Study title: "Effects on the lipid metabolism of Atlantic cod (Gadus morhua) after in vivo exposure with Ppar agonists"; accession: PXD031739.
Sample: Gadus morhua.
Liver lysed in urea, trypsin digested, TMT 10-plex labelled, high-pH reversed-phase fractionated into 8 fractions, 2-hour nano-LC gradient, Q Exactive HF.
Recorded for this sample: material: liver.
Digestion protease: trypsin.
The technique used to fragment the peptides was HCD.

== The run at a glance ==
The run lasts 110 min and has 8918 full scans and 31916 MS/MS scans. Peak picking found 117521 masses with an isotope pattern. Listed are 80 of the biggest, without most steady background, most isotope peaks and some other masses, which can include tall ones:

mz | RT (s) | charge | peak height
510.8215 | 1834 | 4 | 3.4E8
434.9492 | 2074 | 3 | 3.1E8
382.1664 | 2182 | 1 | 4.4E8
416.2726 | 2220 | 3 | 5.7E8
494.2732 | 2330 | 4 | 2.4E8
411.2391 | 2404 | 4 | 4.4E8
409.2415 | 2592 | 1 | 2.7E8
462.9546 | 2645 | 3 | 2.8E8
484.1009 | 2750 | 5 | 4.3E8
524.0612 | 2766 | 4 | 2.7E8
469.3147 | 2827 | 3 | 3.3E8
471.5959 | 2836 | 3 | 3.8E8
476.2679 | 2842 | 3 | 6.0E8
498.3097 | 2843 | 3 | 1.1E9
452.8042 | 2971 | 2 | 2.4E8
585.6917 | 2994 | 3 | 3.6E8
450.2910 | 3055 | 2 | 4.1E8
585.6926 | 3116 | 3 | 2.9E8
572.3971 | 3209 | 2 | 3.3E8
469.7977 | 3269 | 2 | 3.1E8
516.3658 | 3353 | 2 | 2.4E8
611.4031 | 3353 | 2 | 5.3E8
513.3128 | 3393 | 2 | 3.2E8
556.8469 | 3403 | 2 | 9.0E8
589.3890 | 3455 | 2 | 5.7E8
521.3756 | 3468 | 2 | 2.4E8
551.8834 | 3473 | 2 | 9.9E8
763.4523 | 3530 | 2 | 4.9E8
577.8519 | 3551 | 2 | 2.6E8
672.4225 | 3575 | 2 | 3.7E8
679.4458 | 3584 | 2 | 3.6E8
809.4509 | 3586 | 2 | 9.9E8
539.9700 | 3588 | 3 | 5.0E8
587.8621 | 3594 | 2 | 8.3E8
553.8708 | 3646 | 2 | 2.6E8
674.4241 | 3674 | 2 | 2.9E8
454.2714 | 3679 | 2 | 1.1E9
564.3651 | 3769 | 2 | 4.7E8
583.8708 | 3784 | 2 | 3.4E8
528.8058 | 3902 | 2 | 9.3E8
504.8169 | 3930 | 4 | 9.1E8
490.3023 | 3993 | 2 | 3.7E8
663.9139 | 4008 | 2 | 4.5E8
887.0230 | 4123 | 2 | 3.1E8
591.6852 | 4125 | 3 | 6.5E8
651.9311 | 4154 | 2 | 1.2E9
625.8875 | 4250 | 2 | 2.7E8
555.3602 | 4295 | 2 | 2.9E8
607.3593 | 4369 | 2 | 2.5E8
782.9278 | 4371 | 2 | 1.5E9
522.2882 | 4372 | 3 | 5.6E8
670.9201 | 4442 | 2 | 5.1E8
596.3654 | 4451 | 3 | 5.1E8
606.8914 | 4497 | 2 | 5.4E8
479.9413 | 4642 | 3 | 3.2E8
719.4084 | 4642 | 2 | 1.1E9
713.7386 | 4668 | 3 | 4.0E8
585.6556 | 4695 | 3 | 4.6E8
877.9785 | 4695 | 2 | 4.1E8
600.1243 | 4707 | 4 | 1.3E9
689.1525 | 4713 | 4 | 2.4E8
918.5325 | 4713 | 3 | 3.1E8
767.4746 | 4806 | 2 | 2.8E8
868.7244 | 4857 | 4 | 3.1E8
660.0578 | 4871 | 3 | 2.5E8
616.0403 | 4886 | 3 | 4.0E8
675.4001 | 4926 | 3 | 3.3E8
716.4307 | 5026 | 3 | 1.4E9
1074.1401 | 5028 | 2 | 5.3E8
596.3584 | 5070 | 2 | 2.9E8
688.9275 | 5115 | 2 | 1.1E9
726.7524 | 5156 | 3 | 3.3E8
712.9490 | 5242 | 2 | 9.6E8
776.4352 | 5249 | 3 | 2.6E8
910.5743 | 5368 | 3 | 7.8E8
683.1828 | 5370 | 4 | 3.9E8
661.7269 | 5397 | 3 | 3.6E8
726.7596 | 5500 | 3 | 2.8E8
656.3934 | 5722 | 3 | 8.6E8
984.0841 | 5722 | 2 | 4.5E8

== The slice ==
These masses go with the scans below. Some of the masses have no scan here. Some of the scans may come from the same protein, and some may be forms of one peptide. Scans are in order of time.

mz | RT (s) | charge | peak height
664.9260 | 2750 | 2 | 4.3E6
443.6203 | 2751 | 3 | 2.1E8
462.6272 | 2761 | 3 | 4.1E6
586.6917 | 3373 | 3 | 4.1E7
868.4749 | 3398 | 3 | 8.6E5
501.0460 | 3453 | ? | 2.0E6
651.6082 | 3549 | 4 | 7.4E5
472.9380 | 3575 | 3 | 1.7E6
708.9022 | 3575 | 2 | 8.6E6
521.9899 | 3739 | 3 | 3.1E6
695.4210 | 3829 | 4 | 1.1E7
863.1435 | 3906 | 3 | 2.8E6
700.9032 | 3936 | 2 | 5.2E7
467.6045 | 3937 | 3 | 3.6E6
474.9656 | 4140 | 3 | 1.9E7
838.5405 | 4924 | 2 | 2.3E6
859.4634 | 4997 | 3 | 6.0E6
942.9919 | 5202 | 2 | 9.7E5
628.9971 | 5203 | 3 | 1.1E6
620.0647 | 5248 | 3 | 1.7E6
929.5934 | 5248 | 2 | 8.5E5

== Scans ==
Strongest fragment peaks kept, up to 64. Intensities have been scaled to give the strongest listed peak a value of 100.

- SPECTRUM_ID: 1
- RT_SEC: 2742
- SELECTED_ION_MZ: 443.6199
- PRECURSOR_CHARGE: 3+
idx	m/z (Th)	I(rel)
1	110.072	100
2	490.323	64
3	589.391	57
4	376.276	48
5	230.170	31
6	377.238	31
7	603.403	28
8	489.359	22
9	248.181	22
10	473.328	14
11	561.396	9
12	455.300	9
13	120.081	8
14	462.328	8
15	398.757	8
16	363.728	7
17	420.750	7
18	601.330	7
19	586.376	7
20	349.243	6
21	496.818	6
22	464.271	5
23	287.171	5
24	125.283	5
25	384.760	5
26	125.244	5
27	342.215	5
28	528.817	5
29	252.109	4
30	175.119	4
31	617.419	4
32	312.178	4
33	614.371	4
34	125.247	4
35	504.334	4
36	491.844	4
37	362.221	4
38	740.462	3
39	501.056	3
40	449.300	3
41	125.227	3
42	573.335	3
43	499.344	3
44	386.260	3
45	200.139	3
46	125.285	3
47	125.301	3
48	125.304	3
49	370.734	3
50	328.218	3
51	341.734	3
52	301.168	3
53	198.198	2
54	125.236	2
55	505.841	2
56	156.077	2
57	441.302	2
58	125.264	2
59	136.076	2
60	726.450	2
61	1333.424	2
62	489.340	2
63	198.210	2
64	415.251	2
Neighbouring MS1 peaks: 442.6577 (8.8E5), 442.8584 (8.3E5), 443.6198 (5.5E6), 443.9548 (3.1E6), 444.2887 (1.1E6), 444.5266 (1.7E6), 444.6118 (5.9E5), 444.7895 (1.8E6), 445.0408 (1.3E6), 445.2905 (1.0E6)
Identified fragments: 376.276 is y1 +K[TMT6plex], 489.359 is y2 +I, 603.403 is y3 +N, 740.462 is y4 +H, 370.734 is y4++, 377.238 is b1 +[TMT6plex]-F, 490.323 is b2 +L, 589.391 is b3 +V, 726.450 is b4 +H, 363.728 is b4++, 420.750 is b5++ +N, 586.376 is y3-NH3, 362.221 is y4-NH3++, 349.243 is a1, 462.328 is a2, 561.396 is a3, 252.109 is int. HN, 110.072 is imm(H), 120.081 is imm(F), 230.170 is whole tag
Suggested sequence: [TMT6plex]-FLVHNIK[TMT6plex]
Confidence in the match: firm, 99%

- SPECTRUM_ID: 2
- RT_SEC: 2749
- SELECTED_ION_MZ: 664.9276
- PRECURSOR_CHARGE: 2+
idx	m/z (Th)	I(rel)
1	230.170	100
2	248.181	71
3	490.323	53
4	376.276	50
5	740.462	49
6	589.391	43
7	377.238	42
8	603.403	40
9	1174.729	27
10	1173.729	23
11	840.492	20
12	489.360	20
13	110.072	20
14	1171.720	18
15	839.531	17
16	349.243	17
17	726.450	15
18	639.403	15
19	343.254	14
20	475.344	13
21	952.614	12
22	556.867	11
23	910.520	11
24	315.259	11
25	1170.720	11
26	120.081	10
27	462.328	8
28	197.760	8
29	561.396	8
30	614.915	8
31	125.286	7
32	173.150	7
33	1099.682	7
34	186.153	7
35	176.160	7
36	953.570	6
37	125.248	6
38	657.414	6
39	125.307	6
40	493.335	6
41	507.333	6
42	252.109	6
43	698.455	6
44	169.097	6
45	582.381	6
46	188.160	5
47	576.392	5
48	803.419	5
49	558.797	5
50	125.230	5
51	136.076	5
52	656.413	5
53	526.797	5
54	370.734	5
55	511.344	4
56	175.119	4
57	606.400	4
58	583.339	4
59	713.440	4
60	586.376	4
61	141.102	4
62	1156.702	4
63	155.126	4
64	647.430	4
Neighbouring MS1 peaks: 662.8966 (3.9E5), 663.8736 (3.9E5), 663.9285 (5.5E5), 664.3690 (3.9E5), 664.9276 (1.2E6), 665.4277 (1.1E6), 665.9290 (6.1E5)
Same neutral mass as scan 1, at another charge and at about the same time. Shared peaks include that scan's b2, b3, b4, y1, y2, y3, y4 and y4++.
Identified fragments: 376.276 is y1 +K[TMT6plex], 489.360 is y2 +I, 603.403 is y3 +N, 740.462 is y4 +H, 370.734 is y4++, 839.531 is y5 +V, 952.614 is y6 +L, 377.238 is b1 +[TMT6plex]-F, 490.323 is b2 +L, 589.391 is b3 +V, 726.450 is b4 +H, 840.492 is b5 +N, 953.570 is b6 +I, 586.376 is y3-NH3, 349.243 is a1, 462.328 is a2, 561.396 is a3, 698.455 is a4, 656.413 is p-NH3++, 252.109 is int. HN, 110.072 is imm(H), 120.081 is imm(F), 230.170 is whole tag
Suggested sequence: [TMT6plex]-FLVHNIK[TMT6plex]
Confidence in the match: firm, 99%

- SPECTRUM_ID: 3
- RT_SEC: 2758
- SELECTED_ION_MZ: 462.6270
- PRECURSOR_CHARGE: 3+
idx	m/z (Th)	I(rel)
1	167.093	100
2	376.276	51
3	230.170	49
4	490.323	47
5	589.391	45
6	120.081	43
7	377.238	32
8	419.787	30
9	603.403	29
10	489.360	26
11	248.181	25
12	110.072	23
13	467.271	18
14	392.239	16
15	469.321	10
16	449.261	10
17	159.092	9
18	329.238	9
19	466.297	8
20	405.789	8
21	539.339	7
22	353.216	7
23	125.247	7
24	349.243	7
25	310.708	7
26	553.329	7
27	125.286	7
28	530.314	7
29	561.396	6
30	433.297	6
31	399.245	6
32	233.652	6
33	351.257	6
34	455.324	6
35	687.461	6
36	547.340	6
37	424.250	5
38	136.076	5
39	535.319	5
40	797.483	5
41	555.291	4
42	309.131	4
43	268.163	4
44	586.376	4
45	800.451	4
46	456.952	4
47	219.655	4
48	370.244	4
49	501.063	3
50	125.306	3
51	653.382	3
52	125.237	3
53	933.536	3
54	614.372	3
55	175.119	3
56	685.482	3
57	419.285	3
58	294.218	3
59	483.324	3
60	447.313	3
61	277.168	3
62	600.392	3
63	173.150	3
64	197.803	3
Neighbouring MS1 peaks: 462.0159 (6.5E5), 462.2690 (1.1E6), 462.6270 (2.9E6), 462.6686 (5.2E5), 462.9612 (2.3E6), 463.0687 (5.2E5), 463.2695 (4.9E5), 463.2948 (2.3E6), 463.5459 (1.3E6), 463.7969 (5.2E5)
Against scan 2, this peptide measures about 57.02 Da heavier. Shared peaks include scan 2's b1, b2, b3, y1, y2 and y3. Moved by the same mass, divided by the ion's charge: scan 2's y4 to 797.483, y4++ to 399.245.
Identified fragments: 376.276 is y1 +K[TMT6plex], 489.360 is y2 +I, 603.403 is y3 +N, 797.483 is y4 +H[Carbamidomethyl], 399.245 is y4++, 377.238 is b1 +[TMT6plex]-F, 490.323 is b2 +L, 589.391 is b3 +V, 392.239 is b4++ +H[Carbamidomethyl], 449.261 is b5++ +N, 586.376 is y3-NH3, 349.243 is a1, 561.396 is a3, 456.952 is p-NH3+++, 309.131 is int. H[Carbamidomethyl]N, 110.072 is imm(H), 120.081 is imm(F), 230.170 is whole tag
Suggested sequence: [TMT6plex]-FLVH[Carbamidomethyl]NIK[TMT6plex]
Confidence in the match: good, 90%

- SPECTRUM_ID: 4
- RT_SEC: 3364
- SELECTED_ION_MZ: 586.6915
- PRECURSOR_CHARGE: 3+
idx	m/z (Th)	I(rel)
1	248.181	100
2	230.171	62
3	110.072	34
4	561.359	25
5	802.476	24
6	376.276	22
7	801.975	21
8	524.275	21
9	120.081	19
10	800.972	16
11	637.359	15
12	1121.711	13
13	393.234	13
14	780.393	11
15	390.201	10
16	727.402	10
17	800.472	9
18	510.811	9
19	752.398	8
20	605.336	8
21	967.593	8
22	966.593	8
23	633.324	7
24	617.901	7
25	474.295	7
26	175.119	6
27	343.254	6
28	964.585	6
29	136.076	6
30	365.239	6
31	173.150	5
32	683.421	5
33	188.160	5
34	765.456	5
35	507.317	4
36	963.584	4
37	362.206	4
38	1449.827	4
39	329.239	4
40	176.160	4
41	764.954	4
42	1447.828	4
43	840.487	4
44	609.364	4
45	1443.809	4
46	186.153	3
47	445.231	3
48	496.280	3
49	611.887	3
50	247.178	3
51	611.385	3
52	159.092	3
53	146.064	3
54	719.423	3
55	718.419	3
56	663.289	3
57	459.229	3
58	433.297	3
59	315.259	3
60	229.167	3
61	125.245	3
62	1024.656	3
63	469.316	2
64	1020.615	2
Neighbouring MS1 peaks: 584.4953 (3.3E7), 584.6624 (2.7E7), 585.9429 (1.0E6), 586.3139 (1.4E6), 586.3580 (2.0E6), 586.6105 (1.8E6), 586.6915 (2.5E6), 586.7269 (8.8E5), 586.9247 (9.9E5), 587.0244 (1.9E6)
Identified fragments: 376.276 is y1 +K[TMT6plex], 469.316 is y4++ +GFK[TMT6plex], 1024.656 is y5 +S, 1121.711 is y6 +P, 561.359 is y6++, 617.901 is y7++ +L, 683.421 is y8++ +M, 393.234 is b1 +[TMT6plex]-Y, 524.275 is b2 +M, 637.359 is b3 +L, 365.239 is a1, 496.280 is a2, 609.364 is a3, 120.081 is imm(F), 136.076 is imm(Y), 230.171 is whole tag
Suggested sequence: [TMT6plex]-YMLPSGFK[TMT6plex]K[TMT6plex]
Confidence in the match: firm, 99%

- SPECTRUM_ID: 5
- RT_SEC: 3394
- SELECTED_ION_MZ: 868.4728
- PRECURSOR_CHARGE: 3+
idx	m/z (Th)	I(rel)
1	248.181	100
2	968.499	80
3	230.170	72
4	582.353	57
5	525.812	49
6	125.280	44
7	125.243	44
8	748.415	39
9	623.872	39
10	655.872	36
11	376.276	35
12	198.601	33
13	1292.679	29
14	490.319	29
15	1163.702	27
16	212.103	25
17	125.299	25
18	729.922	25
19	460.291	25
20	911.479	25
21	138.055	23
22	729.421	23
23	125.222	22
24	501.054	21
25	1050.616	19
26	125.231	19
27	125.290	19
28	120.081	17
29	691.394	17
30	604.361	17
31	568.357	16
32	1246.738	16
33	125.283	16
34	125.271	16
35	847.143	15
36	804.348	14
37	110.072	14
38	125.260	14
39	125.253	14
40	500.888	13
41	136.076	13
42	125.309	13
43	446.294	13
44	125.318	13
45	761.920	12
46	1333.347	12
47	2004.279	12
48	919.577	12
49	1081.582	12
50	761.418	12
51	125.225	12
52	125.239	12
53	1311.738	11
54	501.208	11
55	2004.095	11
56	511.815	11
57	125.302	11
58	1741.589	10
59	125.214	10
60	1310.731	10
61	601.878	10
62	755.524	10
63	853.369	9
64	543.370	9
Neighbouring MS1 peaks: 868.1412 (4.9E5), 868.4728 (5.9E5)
Identified fragments: 376.276 is y1 +K[TMT6plex], 490.319 is y2 +N, 604.361 is y3 +N, 691.394 is y4 +S, 748.415 is y5 +G, 911.479 is y6 +Y, 968.499 is y7 +G, 1081.582 is y8 +I, 1292.679 is y10 +PN, 919.577 is b4, 460.291 is b4++, 1050.616 is b5 +M, 525.812 is b5++, 1163.702 is b6 +L, 582.353 is b6++, 1310.731 is b7 +M[Oxidation], 655.872 is b7++, 761.418 is b9++ +PN, 1246.738 is b7-CH4SO, 120.081 is imm(F), 136.076 is imm(Y), 230.170 is whole tag, 761.920 is b9++ iso1, 1311.738 is b7 iso1
Suggested sequence: [TMT6plex]-FK[TMT6plex]GQMLM[Oxidation]PNIGYGSNNK[TMT6plex] with an M+1 precursor
Confidence in the match: firm, 99%

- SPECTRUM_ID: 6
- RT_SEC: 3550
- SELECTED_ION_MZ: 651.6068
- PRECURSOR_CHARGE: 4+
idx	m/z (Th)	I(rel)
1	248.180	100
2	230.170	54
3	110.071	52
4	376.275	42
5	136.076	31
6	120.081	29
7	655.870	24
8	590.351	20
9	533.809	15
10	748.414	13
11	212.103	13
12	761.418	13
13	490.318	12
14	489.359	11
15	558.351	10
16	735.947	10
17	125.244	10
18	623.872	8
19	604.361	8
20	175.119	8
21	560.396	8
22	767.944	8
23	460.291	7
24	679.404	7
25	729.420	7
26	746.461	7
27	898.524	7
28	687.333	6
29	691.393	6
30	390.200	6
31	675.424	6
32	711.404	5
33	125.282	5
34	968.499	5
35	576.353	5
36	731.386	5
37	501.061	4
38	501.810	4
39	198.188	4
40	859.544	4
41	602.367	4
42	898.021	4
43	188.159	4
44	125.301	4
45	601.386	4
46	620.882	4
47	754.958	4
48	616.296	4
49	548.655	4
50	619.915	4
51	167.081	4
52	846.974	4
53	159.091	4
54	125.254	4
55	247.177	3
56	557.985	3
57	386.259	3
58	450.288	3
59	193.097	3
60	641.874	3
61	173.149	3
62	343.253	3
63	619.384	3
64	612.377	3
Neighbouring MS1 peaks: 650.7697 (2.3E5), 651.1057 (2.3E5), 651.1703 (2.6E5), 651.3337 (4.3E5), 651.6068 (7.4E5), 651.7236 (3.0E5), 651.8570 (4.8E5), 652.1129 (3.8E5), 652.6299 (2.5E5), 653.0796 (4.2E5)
Identified fragments: 376.275 is y1 +K[TMT6plex], 490.318 is y2 +N, 604.361 is y3 +N, 691.393 is y4 +S, 748.414 is y5 +G, 968.499 is y7 +GY, 460.291 is b4++, 533.809 is b5++ +M[Oxidation], 590.351 is b6++ +L, 655.870 is b7++ +M, 761.418 is b9++ +PN, 731.386 is y5-NH3, 120.081 is imm(F), 136.076 is imm(Y), 230.170 is whole tag
Suggested sequence: [TMT6plex]-FK[TMT6plex]GQM[Oxidation]LMPNIGYGSNNK[TMT6plex] with an M+1 precursor
Confidence in the match: firm, 98%

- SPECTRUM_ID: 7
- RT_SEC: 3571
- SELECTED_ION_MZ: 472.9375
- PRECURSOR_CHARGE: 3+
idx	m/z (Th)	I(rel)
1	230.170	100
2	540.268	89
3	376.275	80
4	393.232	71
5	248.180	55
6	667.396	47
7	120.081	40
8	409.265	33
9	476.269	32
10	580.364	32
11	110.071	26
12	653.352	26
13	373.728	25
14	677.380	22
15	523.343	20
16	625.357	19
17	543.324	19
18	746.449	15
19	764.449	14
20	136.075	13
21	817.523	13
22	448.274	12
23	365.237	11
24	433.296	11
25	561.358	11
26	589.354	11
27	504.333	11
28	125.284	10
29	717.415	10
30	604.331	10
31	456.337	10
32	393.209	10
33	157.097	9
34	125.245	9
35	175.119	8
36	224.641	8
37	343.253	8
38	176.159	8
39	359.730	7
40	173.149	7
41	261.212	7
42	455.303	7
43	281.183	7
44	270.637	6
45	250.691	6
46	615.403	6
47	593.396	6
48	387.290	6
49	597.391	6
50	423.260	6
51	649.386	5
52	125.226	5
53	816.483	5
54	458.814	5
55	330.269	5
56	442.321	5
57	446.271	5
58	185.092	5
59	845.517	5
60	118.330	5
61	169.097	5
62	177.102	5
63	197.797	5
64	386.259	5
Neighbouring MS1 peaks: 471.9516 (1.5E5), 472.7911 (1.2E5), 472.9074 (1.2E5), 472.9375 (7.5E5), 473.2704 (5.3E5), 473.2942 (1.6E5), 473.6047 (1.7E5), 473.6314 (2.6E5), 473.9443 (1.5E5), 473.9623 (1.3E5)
Identified fragments: 376.275 is y1 +K[TMT6plex], 523.343 is y2 +F, 580.364 is y3 +G, 667.396 is y4 +S, 764.449 is y5 +P, 393.232 is b1 +[TMT6plex]-Y, 540.268 is b2 +M[Oxidation], 653.352 is b3 +L, 649.386 is y4-H2O, 476.269 is b2-CH4SO, 589.354 is b3-CH4SO, 365.237 is a1, 625.357 is a3, 157.097 is int. PS-CO, 185.092 is int. PS, 120.081 is imm(F), 136.075 is imm(Y), 230.170 is whole tag
Suggested sequence: [TMT6plex]-YM[Oxidation]LPSGFK[TMT6plex]
Confidence in the match: firm, 99%

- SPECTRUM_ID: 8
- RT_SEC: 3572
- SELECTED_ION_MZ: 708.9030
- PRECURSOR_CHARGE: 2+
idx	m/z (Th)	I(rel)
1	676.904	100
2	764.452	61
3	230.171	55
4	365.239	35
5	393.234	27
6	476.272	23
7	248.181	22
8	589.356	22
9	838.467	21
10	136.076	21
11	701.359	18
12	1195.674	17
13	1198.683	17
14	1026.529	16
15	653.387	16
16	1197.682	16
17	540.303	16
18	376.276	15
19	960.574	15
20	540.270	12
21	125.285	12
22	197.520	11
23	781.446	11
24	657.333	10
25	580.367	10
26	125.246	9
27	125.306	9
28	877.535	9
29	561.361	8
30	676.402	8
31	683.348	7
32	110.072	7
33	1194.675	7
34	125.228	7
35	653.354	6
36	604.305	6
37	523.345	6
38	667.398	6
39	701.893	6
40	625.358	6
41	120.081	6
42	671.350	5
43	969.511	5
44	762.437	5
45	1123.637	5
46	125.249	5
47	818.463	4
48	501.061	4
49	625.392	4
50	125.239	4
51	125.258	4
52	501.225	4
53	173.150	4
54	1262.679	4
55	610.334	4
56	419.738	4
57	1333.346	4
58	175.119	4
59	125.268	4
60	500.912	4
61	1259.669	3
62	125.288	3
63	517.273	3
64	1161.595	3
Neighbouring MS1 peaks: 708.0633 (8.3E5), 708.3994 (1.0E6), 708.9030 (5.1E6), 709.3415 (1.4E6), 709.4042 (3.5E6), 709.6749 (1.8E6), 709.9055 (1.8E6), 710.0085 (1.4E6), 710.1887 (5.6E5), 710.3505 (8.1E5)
The same neutral mass as scan 7, at another charge and at about the same time. Shared peaks include that scan's b1, b2, b3, y1, y2, y3, y4 and y5.
Identified fragments: 376.276 is y1 +K[TMT6plex], 523.345 is y2 +F, 580.367 is y3 +G, 667.398 is y4 +S, 764.452 is y5 +P, 877.535 is y6 +L, 393.234 is b1 +[TMT6plex]-Y, 540.270 is b2 +M[Oxidation], 653.354 is b3 +L, 960.574 is y7-CH4SO, 476.272 is b2-CH4SO, 589.356 is b3-CH4SO, 365.239 is a1, 625.358 is a3, 676.904 is p-CH4SO++, 120.081 is imm(F), 136.076 is imm(Y), 230.171 is whole tag
Suggested sequence: [TMT6plex]-YM[Oxidation]LPSGFK[TMT6plex]
Confidence in the match: firm, 99%

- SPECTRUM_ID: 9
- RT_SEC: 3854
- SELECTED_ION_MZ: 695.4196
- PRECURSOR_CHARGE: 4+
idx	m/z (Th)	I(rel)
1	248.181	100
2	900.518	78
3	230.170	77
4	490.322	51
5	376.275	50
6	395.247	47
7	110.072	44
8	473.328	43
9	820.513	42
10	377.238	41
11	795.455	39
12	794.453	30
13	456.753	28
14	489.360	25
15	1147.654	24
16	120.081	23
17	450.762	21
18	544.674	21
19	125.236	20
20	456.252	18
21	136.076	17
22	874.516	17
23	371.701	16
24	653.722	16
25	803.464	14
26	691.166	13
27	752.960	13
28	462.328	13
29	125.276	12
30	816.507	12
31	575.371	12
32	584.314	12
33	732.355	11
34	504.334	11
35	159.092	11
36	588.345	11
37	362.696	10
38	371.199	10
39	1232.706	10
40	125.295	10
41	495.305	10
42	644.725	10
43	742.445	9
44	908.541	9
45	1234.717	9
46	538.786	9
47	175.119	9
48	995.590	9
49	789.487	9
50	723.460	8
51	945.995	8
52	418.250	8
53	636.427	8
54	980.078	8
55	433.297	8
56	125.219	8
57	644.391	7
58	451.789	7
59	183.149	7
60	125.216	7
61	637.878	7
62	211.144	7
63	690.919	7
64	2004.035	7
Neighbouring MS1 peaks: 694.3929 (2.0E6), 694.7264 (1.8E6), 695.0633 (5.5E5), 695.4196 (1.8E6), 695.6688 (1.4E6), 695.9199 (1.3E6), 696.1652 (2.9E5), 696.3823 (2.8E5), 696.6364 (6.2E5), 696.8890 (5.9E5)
Identified fragments: 376.275 is y1 +K[TMT6plex], 489.360 is y2 +L, 636.427 is y3 +F, 723.460 is y4 +S, 820.513 is y5 +P, 1147.654 is y8 +PTE, 752.960 is y9++ +K[TMT6plex], 995.590 is y13++, 789.487 is b3 +[TMT6plex]-K[TMT6plex]SD, 395.247 is b3++, 451.789 is b4++ +I, 495.305 is b5++ +S, 588.345 is b6++ +W, 637.878 is b7++ +V, 816.507 is b8++ +K[TMT6plex], 544.674 is b8+++, 980.078 is b11++ +PTE, 653.722 is b11+++, 690.919 is p-H2O++++, 691.166 is p-NH3++++, 120.081 is imm(F), 159.092 is imm(W), 230.170 is whole tag
Suggested sequence: [TMT6plex]-K[TMT6plex]SDISWVK[TMT6plex]PTEPSFLK[TMT6plex]
Confidence in the match: firm, 99%

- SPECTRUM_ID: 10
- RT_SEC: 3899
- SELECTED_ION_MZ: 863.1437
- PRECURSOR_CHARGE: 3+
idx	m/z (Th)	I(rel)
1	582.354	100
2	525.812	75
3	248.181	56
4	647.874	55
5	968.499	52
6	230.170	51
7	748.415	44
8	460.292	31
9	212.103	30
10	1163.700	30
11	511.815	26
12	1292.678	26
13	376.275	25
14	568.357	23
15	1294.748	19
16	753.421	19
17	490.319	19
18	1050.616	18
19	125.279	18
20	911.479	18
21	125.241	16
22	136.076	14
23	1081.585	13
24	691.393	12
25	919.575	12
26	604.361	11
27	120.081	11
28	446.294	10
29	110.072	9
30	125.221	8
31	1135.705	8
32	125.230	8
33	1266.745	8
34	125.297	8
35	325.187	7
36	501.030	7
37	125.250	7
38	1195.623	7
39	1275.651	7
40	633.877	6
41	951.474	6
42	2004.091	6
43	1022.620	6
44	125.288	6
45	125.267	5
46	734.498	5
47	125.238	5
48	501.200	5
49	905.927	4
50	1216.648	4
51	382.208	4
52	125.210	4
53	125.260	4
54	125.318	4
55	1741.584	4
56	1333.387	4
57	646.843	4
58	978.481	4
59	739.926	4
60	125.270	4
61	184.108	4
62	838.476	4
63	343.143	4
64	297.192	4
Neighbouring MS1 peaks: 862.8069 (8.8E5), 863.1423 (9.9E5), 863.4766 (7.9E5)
Identified fragments: 376.275 is y1 +K[TMT6plex], 490.319 is y2 +N, 604.361 is y3 +N, 691.393 is y4 +S, 748.415 is y5 +G, 911.479 is y6 +Y, 968.499 is y7 +G, 1081.585 is y8 +I, 1195.623 is y9 +N, 1292.678 is y10 +P, 646.843 is y10++, 734.498 is b2 +[TMT6plex]-FK[TMT6plex], 919.575 is b4 +GQ, 460.292 is b4++, 1050.616 is b5 +M, 525.812 is b5++, 1163.700 is b6 +L, 582.354 is b6++, 1294.748 is b7 +M, 647.874 is b7++, 753.421 is b9++ +PN, 838.476 is b11++ +IG, 951.474 is y7-NH3, 1275.651 is y10-NH3, 1022.620 is a5, 1135.705 is a6, 1266.745 is a7, 184.108 is int. PN-CO, 212.103 is int. PN, 325.187 is int. PNI, 343.143 is int. MPN, 382.208 is int. PNIG, 120.081 is imm(F), 136.076 is imm(Y), 230.170 is whole tag
Suggested sequence: [TMT6plex]-FK[TMT6plex]GQMLMPNIGYGSNNK[TMT6plex] with an M+1 precursor
Confidence in the match: firm, 99%

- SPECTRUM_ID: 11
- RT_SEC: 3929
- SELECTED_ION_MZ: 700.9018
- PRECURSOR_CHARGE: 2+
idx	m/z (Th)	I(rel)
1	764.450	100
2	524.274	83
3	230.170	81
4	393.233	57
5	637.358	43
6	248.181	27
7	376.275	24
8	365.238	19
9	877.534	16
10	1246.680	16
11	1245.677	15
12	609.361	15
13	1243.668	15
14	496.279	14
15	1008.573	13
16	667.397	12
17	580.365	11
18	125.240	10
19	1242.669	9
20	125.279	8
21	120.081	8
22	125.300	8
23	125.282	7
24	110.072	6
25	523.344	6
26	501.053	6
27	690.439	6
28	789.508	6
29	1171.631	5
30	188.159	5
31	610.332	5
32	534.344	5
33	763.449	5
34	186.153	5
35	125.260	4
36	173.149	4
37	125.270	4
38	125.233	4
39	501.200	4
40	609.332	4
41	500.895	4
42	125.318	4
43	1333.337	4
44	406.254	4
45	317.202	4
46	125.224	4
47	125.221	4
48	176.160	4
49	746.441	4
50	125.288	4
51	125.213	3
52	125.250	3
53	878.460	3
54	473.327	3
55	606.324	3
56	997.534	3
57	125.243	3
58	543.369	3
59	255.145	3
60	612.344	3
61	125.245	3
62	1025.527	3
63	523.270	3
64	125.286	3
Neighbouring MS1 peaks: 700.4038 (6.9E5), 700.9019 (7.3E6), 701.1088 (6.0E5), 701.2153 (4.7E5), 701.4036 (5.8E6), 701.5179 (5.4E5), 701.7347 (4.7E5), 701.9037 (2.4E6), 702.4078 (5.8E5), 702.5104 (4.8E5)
Against scan 7, the neutral mass is about 16.00 Da lighter. Recurring here: scan 7's b1, y1, y2, y3, y4 and y5. Moved by the same mass: scan 7's b2 to 524.274, b3 to 637.358.
Identified fragments: 376.275 is y1 +K[TMT6plex], 523.344 is y2 +F, 580.365 is y3 +G, 667.397 is y4 +S, 764.450 is y5 +P, 877.534 is y6 +L, 1008.573 is y7 +M, 393.233 is b1 +[TMT6plex]-Y, 524.274 is b2 +M, 637.358 is b3 +L, 878.460 is b6 +PSG, 1025.527 is b7 +F, 746.441 is y5-H2O, 365.238 is a1, 496.279 is a2, 609.361 is a3, 997.534 is a7, 120.081 is imm(F), 230.170 is whole tag
Suggested sequence: [TMT6plex]-YMLPSGFK[TMT6plex]
Confidence in the match: firm, 99%
Looks chimeric with: [TMT6plex]-SILFVPATAPR [z=2] - 543.369 is b3, 612.344 is y6, 690.439 is b4, 789.508 is b5

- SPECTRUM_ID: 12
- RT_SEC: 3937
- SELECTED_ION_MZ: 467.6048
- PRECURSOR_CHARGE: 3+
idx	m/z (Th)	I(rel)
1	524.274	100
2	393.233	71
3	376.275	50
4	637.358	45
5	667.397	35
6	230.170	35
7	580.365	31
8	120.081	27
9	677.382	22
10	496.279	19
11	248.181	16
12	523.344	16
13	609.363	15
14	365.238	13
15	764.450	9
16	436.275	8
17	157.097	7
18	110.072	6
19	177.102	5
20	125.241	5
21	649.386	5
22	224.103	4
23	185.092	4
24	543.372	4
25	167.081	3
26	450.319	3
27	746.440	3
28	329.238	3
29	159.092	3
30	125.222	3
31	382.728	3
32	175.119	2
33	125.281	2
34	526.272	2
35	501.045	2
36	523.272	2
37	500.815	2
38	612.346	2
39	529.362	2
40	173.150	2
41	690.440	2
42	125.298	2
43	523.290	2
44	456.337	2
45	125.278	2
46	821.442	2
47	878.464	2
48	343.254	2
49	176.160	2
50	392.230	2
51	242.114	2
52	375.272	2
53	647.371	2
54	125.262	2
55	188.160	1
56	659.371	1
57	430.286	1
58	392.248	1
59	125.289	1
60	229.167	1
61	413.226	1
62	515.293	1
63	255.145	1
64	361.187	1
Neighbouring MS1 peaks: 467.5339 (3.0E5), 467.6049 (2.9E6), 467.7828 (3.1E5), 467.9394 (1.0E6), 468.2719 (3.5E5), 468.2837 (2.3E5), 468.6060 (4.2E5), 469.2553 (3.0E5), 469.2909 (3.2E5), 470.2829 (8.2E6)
Same neutral mass as scan 11, at another charge and at about the same time. Shared peaks include that scan's b2, b3, b6, y1, y2, y3, y4 and y5.
Identified fragments: 376.275 is y1 +K[TMT6plex], 523.344 is y2 +F, 580.365 is y3 +G, 667.397 is y4 +S, 764.450 is y5 +P, 382.728 is y5++, 393.233 is b1 +[TMT6plex]-Y, 524.274 is b2 +M, 637.358 is b3 +L, 821.442 is b5 +PS, 878.464 is b6 +G, 649.386 is y4-H2O, 746.440 is y5-H2O, 365.238 is a1, 496.279 is a2, 609.363 is a3, 157.097 is int. PS-CO, 167.081 is int. PS-H2O, 185.092 is int. PS, 224.103 is int. PSG-H2O, 242.114 is int. PSG, 120.081 is imm(F), 230.170 is whole tag
Suggested sequence: [TMT6plex]-YMLPSGFK[TMT6plex]
Confidence in the match: firm, 99%

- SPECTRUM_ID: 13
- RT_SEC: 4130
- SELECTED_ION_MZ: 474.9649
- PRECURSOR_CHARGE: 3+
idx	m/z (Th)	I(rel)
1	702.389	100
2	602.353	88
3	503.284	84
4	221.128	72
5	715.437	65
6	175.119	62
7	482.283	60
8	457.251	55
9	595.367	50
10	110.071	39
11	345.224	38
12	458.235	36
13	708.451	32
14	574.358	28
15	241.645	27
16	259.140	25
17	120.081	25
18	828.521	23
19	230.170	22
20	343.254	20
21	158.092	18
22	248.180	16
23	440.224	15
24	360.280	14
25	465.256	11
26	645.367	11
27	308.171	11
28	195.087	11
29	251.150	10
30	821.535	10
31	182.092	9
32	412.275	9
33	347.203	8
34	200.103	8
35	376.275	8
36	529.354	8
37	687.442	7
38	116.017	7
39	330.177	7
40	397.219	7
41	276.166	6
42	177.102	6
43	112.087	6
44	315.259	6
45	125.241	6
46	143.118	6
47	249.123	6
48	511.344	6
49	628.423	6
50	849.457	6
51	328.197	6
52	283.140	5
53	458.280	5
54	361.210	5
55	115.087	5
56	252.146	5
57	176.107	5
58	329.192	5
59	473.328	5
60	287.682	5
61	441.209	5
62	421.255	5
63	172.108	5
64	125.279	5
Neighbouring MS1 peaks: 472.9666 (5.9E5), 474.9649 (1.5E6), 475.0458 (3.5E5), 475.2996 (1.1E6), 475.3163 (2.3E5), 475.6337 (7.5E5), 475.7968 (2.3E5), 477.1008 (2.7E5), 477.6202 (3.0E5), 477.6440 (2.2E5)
Identified fragments: 175.119 is y1 +R, 345.224 is y3 +GI, 482.283 is y4 +H, 241.645 is y4++, 595.367 is y5 +L, 708.451 is y6 +L, 821.535 is y7 +L, 343.254 is b1 +[TMT6plex]-L, 503.284 is b2 +C[Carbamidomethyl], 602.353 is b3 +V, 715.437 is b4 +L, 828.521 is b5 +L, 158.092 is y1-NH3, 328.197 is y3-NH3, 465.256 is y4-NH3, 315.259 is a1, 574.358 is a3, 687.442 is a4, 195.087 is int. HG, 251.150 is int. LH, 308.171 is int. LHG, 421.255 is int. LLHG, 110.071 is imm(H), 112.087 is imm(R-NH3), 230.170 is whole tag
Suggested sequence: [TMT6plex]-LC[Carbamidomethyl]VLLLHGIR
Confidence in the match: firm, 99%

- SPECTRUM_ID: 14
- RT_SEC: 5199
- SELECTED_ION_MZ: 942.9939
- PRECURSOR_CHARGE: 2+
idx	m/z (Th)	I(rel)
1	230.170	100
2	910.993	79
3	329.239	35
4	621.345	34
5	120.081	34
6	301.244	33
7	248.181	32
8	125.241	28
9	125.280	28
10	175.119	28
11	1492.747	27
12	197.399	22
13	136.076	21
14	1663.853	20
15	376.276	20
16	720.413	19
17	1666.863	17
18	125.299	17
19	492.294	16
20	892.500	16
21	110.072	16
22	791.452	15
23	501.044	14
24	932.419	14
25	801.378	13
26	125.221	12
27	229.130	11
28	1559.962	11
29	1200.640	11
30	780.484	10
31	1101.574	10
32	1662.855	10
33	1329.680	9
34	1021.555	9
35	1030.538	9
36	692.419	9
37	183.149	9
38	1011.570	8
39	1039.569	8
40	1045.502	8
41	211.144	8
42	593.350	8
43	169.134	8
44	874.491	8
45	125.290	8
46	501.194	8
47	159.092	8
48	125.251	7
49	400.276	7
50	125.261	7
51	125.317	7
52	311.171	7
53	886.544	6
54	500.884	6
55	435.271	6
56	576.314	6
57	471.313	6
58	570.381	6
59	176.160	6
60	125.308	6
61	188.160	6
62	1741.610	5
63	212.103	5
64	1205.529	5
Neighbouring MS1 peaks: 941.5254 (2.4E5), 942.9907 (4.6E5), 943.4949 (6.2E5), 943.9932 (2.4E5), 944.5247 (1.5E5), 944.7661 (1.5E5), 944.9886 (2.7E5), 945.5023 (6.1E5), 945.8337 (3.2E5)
Identified fragments: 175.119 is y1 +R, 435.271 is y3 +FL, 329.239 is b1 +[TMT6plex]-V, 621.345 is b3 +YE, 720.413 is b4 +V, 791.452 is b5 +A, 892.500 is b6 +T, 1039.569 is b7 +F, 1030.538 is y8-CH4SO, 1101.574 is y9-CH4SO, 1200.640 is y10-CH4SO, 1329.680 is y11-CH4SO, 1492.747 is y12-CH4SO, 874.491 is b6-H2O, 1021.555 is b7-H2O, 301.244 is a1, 593.350 is a3, 692.419 is a4, 1011.570 is a7, 910.993 is p-CH4SO++, 120.081 is imm(F), 136.076 is imm(Y), 230.170 is whole tag
Suggested sequence: [TMT6plex]-VYEVATFYTM[Oxidation]FLR
Confidence in the match: firm, 99%

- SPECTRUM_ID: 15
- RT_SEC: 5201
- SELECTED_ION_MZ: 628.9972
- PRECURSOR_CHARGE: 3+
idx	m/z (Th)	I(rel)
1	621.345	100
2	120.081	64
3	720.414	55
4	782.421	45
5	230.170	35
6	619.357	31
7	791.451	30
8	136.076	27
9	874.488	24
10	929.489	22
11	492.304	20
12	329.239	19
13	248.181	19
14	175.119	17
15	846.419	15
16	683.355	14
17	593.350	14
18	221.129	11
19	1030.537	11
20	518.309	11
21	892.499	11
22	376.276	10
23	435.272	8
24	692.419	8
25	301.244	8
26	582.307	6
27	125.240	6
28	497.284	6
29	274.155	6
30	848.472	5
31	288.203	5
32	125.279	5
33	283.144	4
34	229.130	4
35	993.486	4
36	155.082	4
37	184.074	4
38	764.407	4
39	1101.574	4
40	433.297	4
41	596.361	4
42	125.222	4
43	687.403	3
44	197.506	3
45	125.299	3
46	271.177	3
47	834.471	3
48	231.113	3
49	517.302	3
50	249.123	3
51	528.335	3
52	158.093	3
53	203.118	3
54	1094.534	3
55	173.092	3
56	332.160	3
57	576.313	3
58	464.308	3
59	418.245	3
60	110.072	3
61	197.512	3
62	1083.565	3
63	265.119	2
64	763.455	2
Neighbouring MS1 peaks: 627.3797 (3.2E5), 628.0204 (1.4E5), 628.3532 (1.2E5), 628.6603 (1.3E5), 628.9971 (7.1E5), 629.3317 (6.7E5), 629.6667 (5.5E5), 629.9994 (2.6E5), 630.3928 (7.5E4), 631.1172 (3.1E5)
The same neutral mass as scan 14, in a different charge state and at about the same time. The peaks in common include that scan's b1, b3, b4, b5, b6, y1 and y3.
Identified fragments: 175.119 is y1 +R, 288.203 is y2 +L, 435.272 is y3 +F, 582.307 is y4 +M[Oxidation], 683.355 is y5 +T, 846.419 is y6 +Y, 993.486 is y7 +F, 1094.534 is y8 +T, 329.239 is b1 +[TMT6plex]-V, 492.304 is b2 +Y, 621.345 is b3 +E, 720.414 is b4 +V, 791.451 is b5 +A, 892.499 is b6 +T, 158.093 is y1-NH3, 271.177 is y2-NH3, 418.245 is y3-NH3, 518.309 is y4-CH4SO, 283.144 is y4-NH3++, 619.357 is y5-CH4SO, 782.421 is y6-CH4SO, 929.489 is y7-CH4SO, 1030.537 is y8-CH4SO, 1101.574 is y9-CH4SO, 874.488 is b6-H2O, 301.244 is a1, 464.308 is a2, 593.350 is a3, 692.419 is a4, 763.455 is a5, 155.082 is int. AT-H2O, 173.092 is int. AT, 221.129 is int. TF-CO, 231.113 is int. TF-H2O, 249.123 is int. TF, 265.119 is int. YT, 120.081 is imm(F), 136.076 is imm(Y), 230.170 is whole tag
Suggested sequence: [TMT6plex]-VYEVATFYTM[Oxidation]FLR
Confidence in the match: firm, 99%

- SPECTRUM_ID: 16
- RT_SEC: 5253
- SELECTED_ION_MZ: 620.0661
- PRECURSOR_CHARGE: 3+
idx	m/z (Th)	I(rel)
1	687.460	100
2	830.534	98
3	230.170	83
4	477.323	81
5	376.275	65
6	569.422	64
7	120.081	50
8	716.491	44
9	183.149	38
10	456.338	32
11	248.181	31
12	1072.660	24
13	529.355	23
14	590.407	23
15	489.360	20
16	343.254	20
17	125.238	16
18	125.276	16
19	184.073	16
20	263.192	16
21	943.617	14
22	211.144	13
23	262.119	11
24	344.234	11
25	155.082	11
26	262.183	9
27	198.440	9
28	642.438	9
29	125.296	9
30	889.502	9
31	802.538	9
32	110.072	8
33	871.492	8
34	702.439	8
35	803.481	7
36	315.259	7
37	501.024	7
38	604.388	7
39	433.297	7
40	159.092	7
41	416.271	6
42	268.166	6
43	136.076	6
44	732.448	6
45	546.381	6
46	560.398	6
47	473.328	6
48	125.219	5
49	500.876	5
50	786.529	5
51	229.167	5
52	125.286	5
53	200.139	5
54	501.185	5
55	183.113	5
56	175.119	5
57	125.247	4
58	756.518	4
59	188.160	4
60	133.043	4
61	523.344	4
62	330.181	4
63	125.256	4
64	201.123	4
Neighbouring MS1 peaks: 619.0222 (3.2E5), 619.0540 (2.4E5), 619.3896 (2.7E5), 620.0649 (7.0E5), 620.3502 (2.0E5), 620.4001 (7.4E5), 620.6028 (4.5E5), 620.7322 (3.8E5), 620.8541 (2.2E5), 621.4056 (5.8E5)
Identified fragments: 376.275 is y1 +K[TMT6plex], 477.323 is y2 +T, 590.407 is y3 +I, 687.460 is y4 +P, 344.234 is y4++, 786.529 is y5 +V, 343.254 is b1 +[TMT6plex]-I, 456.338 is b2 +L, 569.422 is b3 +L, 716.491 is b4 +F, 830.534 is b5 +N, 943.617 is b6 +I, 1072.660 is b7 +E, 315.259 is a1, 802.538 is a5, 183.149 is int. PI-CO, 211.144 is int. PI, 262.119 is int. FN, 120.081 is imm(F), 230.170 is whole tag
Suggested sequence: [TMT6plex]-ILLFNIEVPITK[TMT6plex]
Confidence in the match: firm, 99%

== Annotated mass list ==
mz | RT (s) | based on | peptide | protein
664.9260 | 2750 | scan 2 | [TMT6plex]-FLVHNIK[TMT6plex] | 60S ribosomal protein L32 (A0A8C4ZRU7)
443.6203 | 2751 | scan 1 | [TMT6plex]-FLVHNIK[TMT6plex] | 60S ribosomal protein L32 (A0A8C4ZRU7)
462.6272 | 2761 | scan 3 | [TMT6plex]-FLVH[Carbamidomethyl]NIK[TMT6plex] | 60S ribosomal protein L32 (A0A8C4ZRU7)
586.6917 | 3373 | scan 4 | [TMT6plex]-YMLPSGFK[TMT6plex]K[TMT6plex] | 60S ribosomal protein L32 (A0A8C4ZRU7)
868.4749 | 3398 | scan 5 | [TMT6plex]-FK[TMT6plex]GQMLM[Oxidation]PNIGYGSNNK[TMT6plex] with an M+1 precursor | 60S ribosomal protein L32 (A0A8C4ZRU7)
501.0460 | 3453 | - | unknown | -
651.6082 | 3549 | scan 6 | [TMT6plex]-FK[TMT6plex]GQM[Oxidation]LMPNIGYGSNNK[TMT6plex] with an M+1 precursor | 60S ribosomal protein L32 (A0A8C4ZRU7)
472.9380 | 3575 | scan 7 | [TMT6plex]-YM[Oxidation]LPSGFK[TMT6plex] | 60S ribosomal protein L32 (A0A8C4ZRU7)
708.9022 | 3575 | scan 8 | [TMT6plex]-YM[Oxidation]LPSGFK[TMT6plex] | 60S ribosomal protein L32 (A0A8C4ZRU7)
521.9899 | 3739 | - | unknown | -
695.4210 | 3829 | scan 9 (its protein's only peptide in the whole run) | [TMT6plex]-K[TMT6plex]SDISWVK[TMT6plex]PTEPSFLK[TMT6plex] | Zgc:77056 (A0A8C5A1X7) (rests on one peptide)
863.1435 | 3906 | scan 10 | [TMT6plex]-FK[TMT6plex]GQMLMPNIGYGSNNK[TMT6plex] with an M+1 precursor | 60S ribosomal protein L32 (A0A8C4ZRU7)
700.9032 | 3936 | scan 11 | [TMT6plex]-YMLPSGFK[TMT6plex] | 60S ribosomal protein L32 (A0A8C4ZRU7)
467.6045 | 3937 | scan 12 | [TMT6plex]-YMLPSGFK[TMT6plex] | 60S ribosomal protein L32 (A0A8C4ZRU7)
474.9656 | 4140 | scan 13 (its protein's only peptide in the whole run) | [TMT6plex]-LC[Carbamidomethyl]VLLLHGIR | abhd14b (rests on one peptide)
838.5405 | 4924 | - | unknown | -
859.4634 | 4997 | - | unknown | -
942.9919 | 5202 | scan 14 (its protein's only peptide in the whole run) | [TMT6plex]-VYEVATFYTM[Oxidation]FLR | NDUFV2 (rests on one peptide)
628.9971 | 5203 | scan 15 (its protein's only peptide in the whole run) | [TMT6plex]-VYEVATFYTM[Oxidation]FLR | NDUFV2 (rests on one peptide)
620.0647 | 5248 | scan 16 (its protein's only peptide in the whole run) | [TMT6plex]-ILLFNIEVPITK[TMT6plex] | hbs1l (rests on one peptide)
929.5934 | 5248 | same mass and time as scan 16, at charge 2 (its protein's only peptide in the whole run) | [TMT6plex]-ILLFNIEVPITK[TMT6plex] | hbs1l (rests on one peptide)

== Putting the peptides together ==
- Scans 1, 2, 3, 4, 5, 6, 7, 8, 10, 11 and 12: 4 peptides of 60S ribosomal protein L32 (A0A8C4ZRU7). These scans cover residues 64-80 and 83-98 of its 150 residues.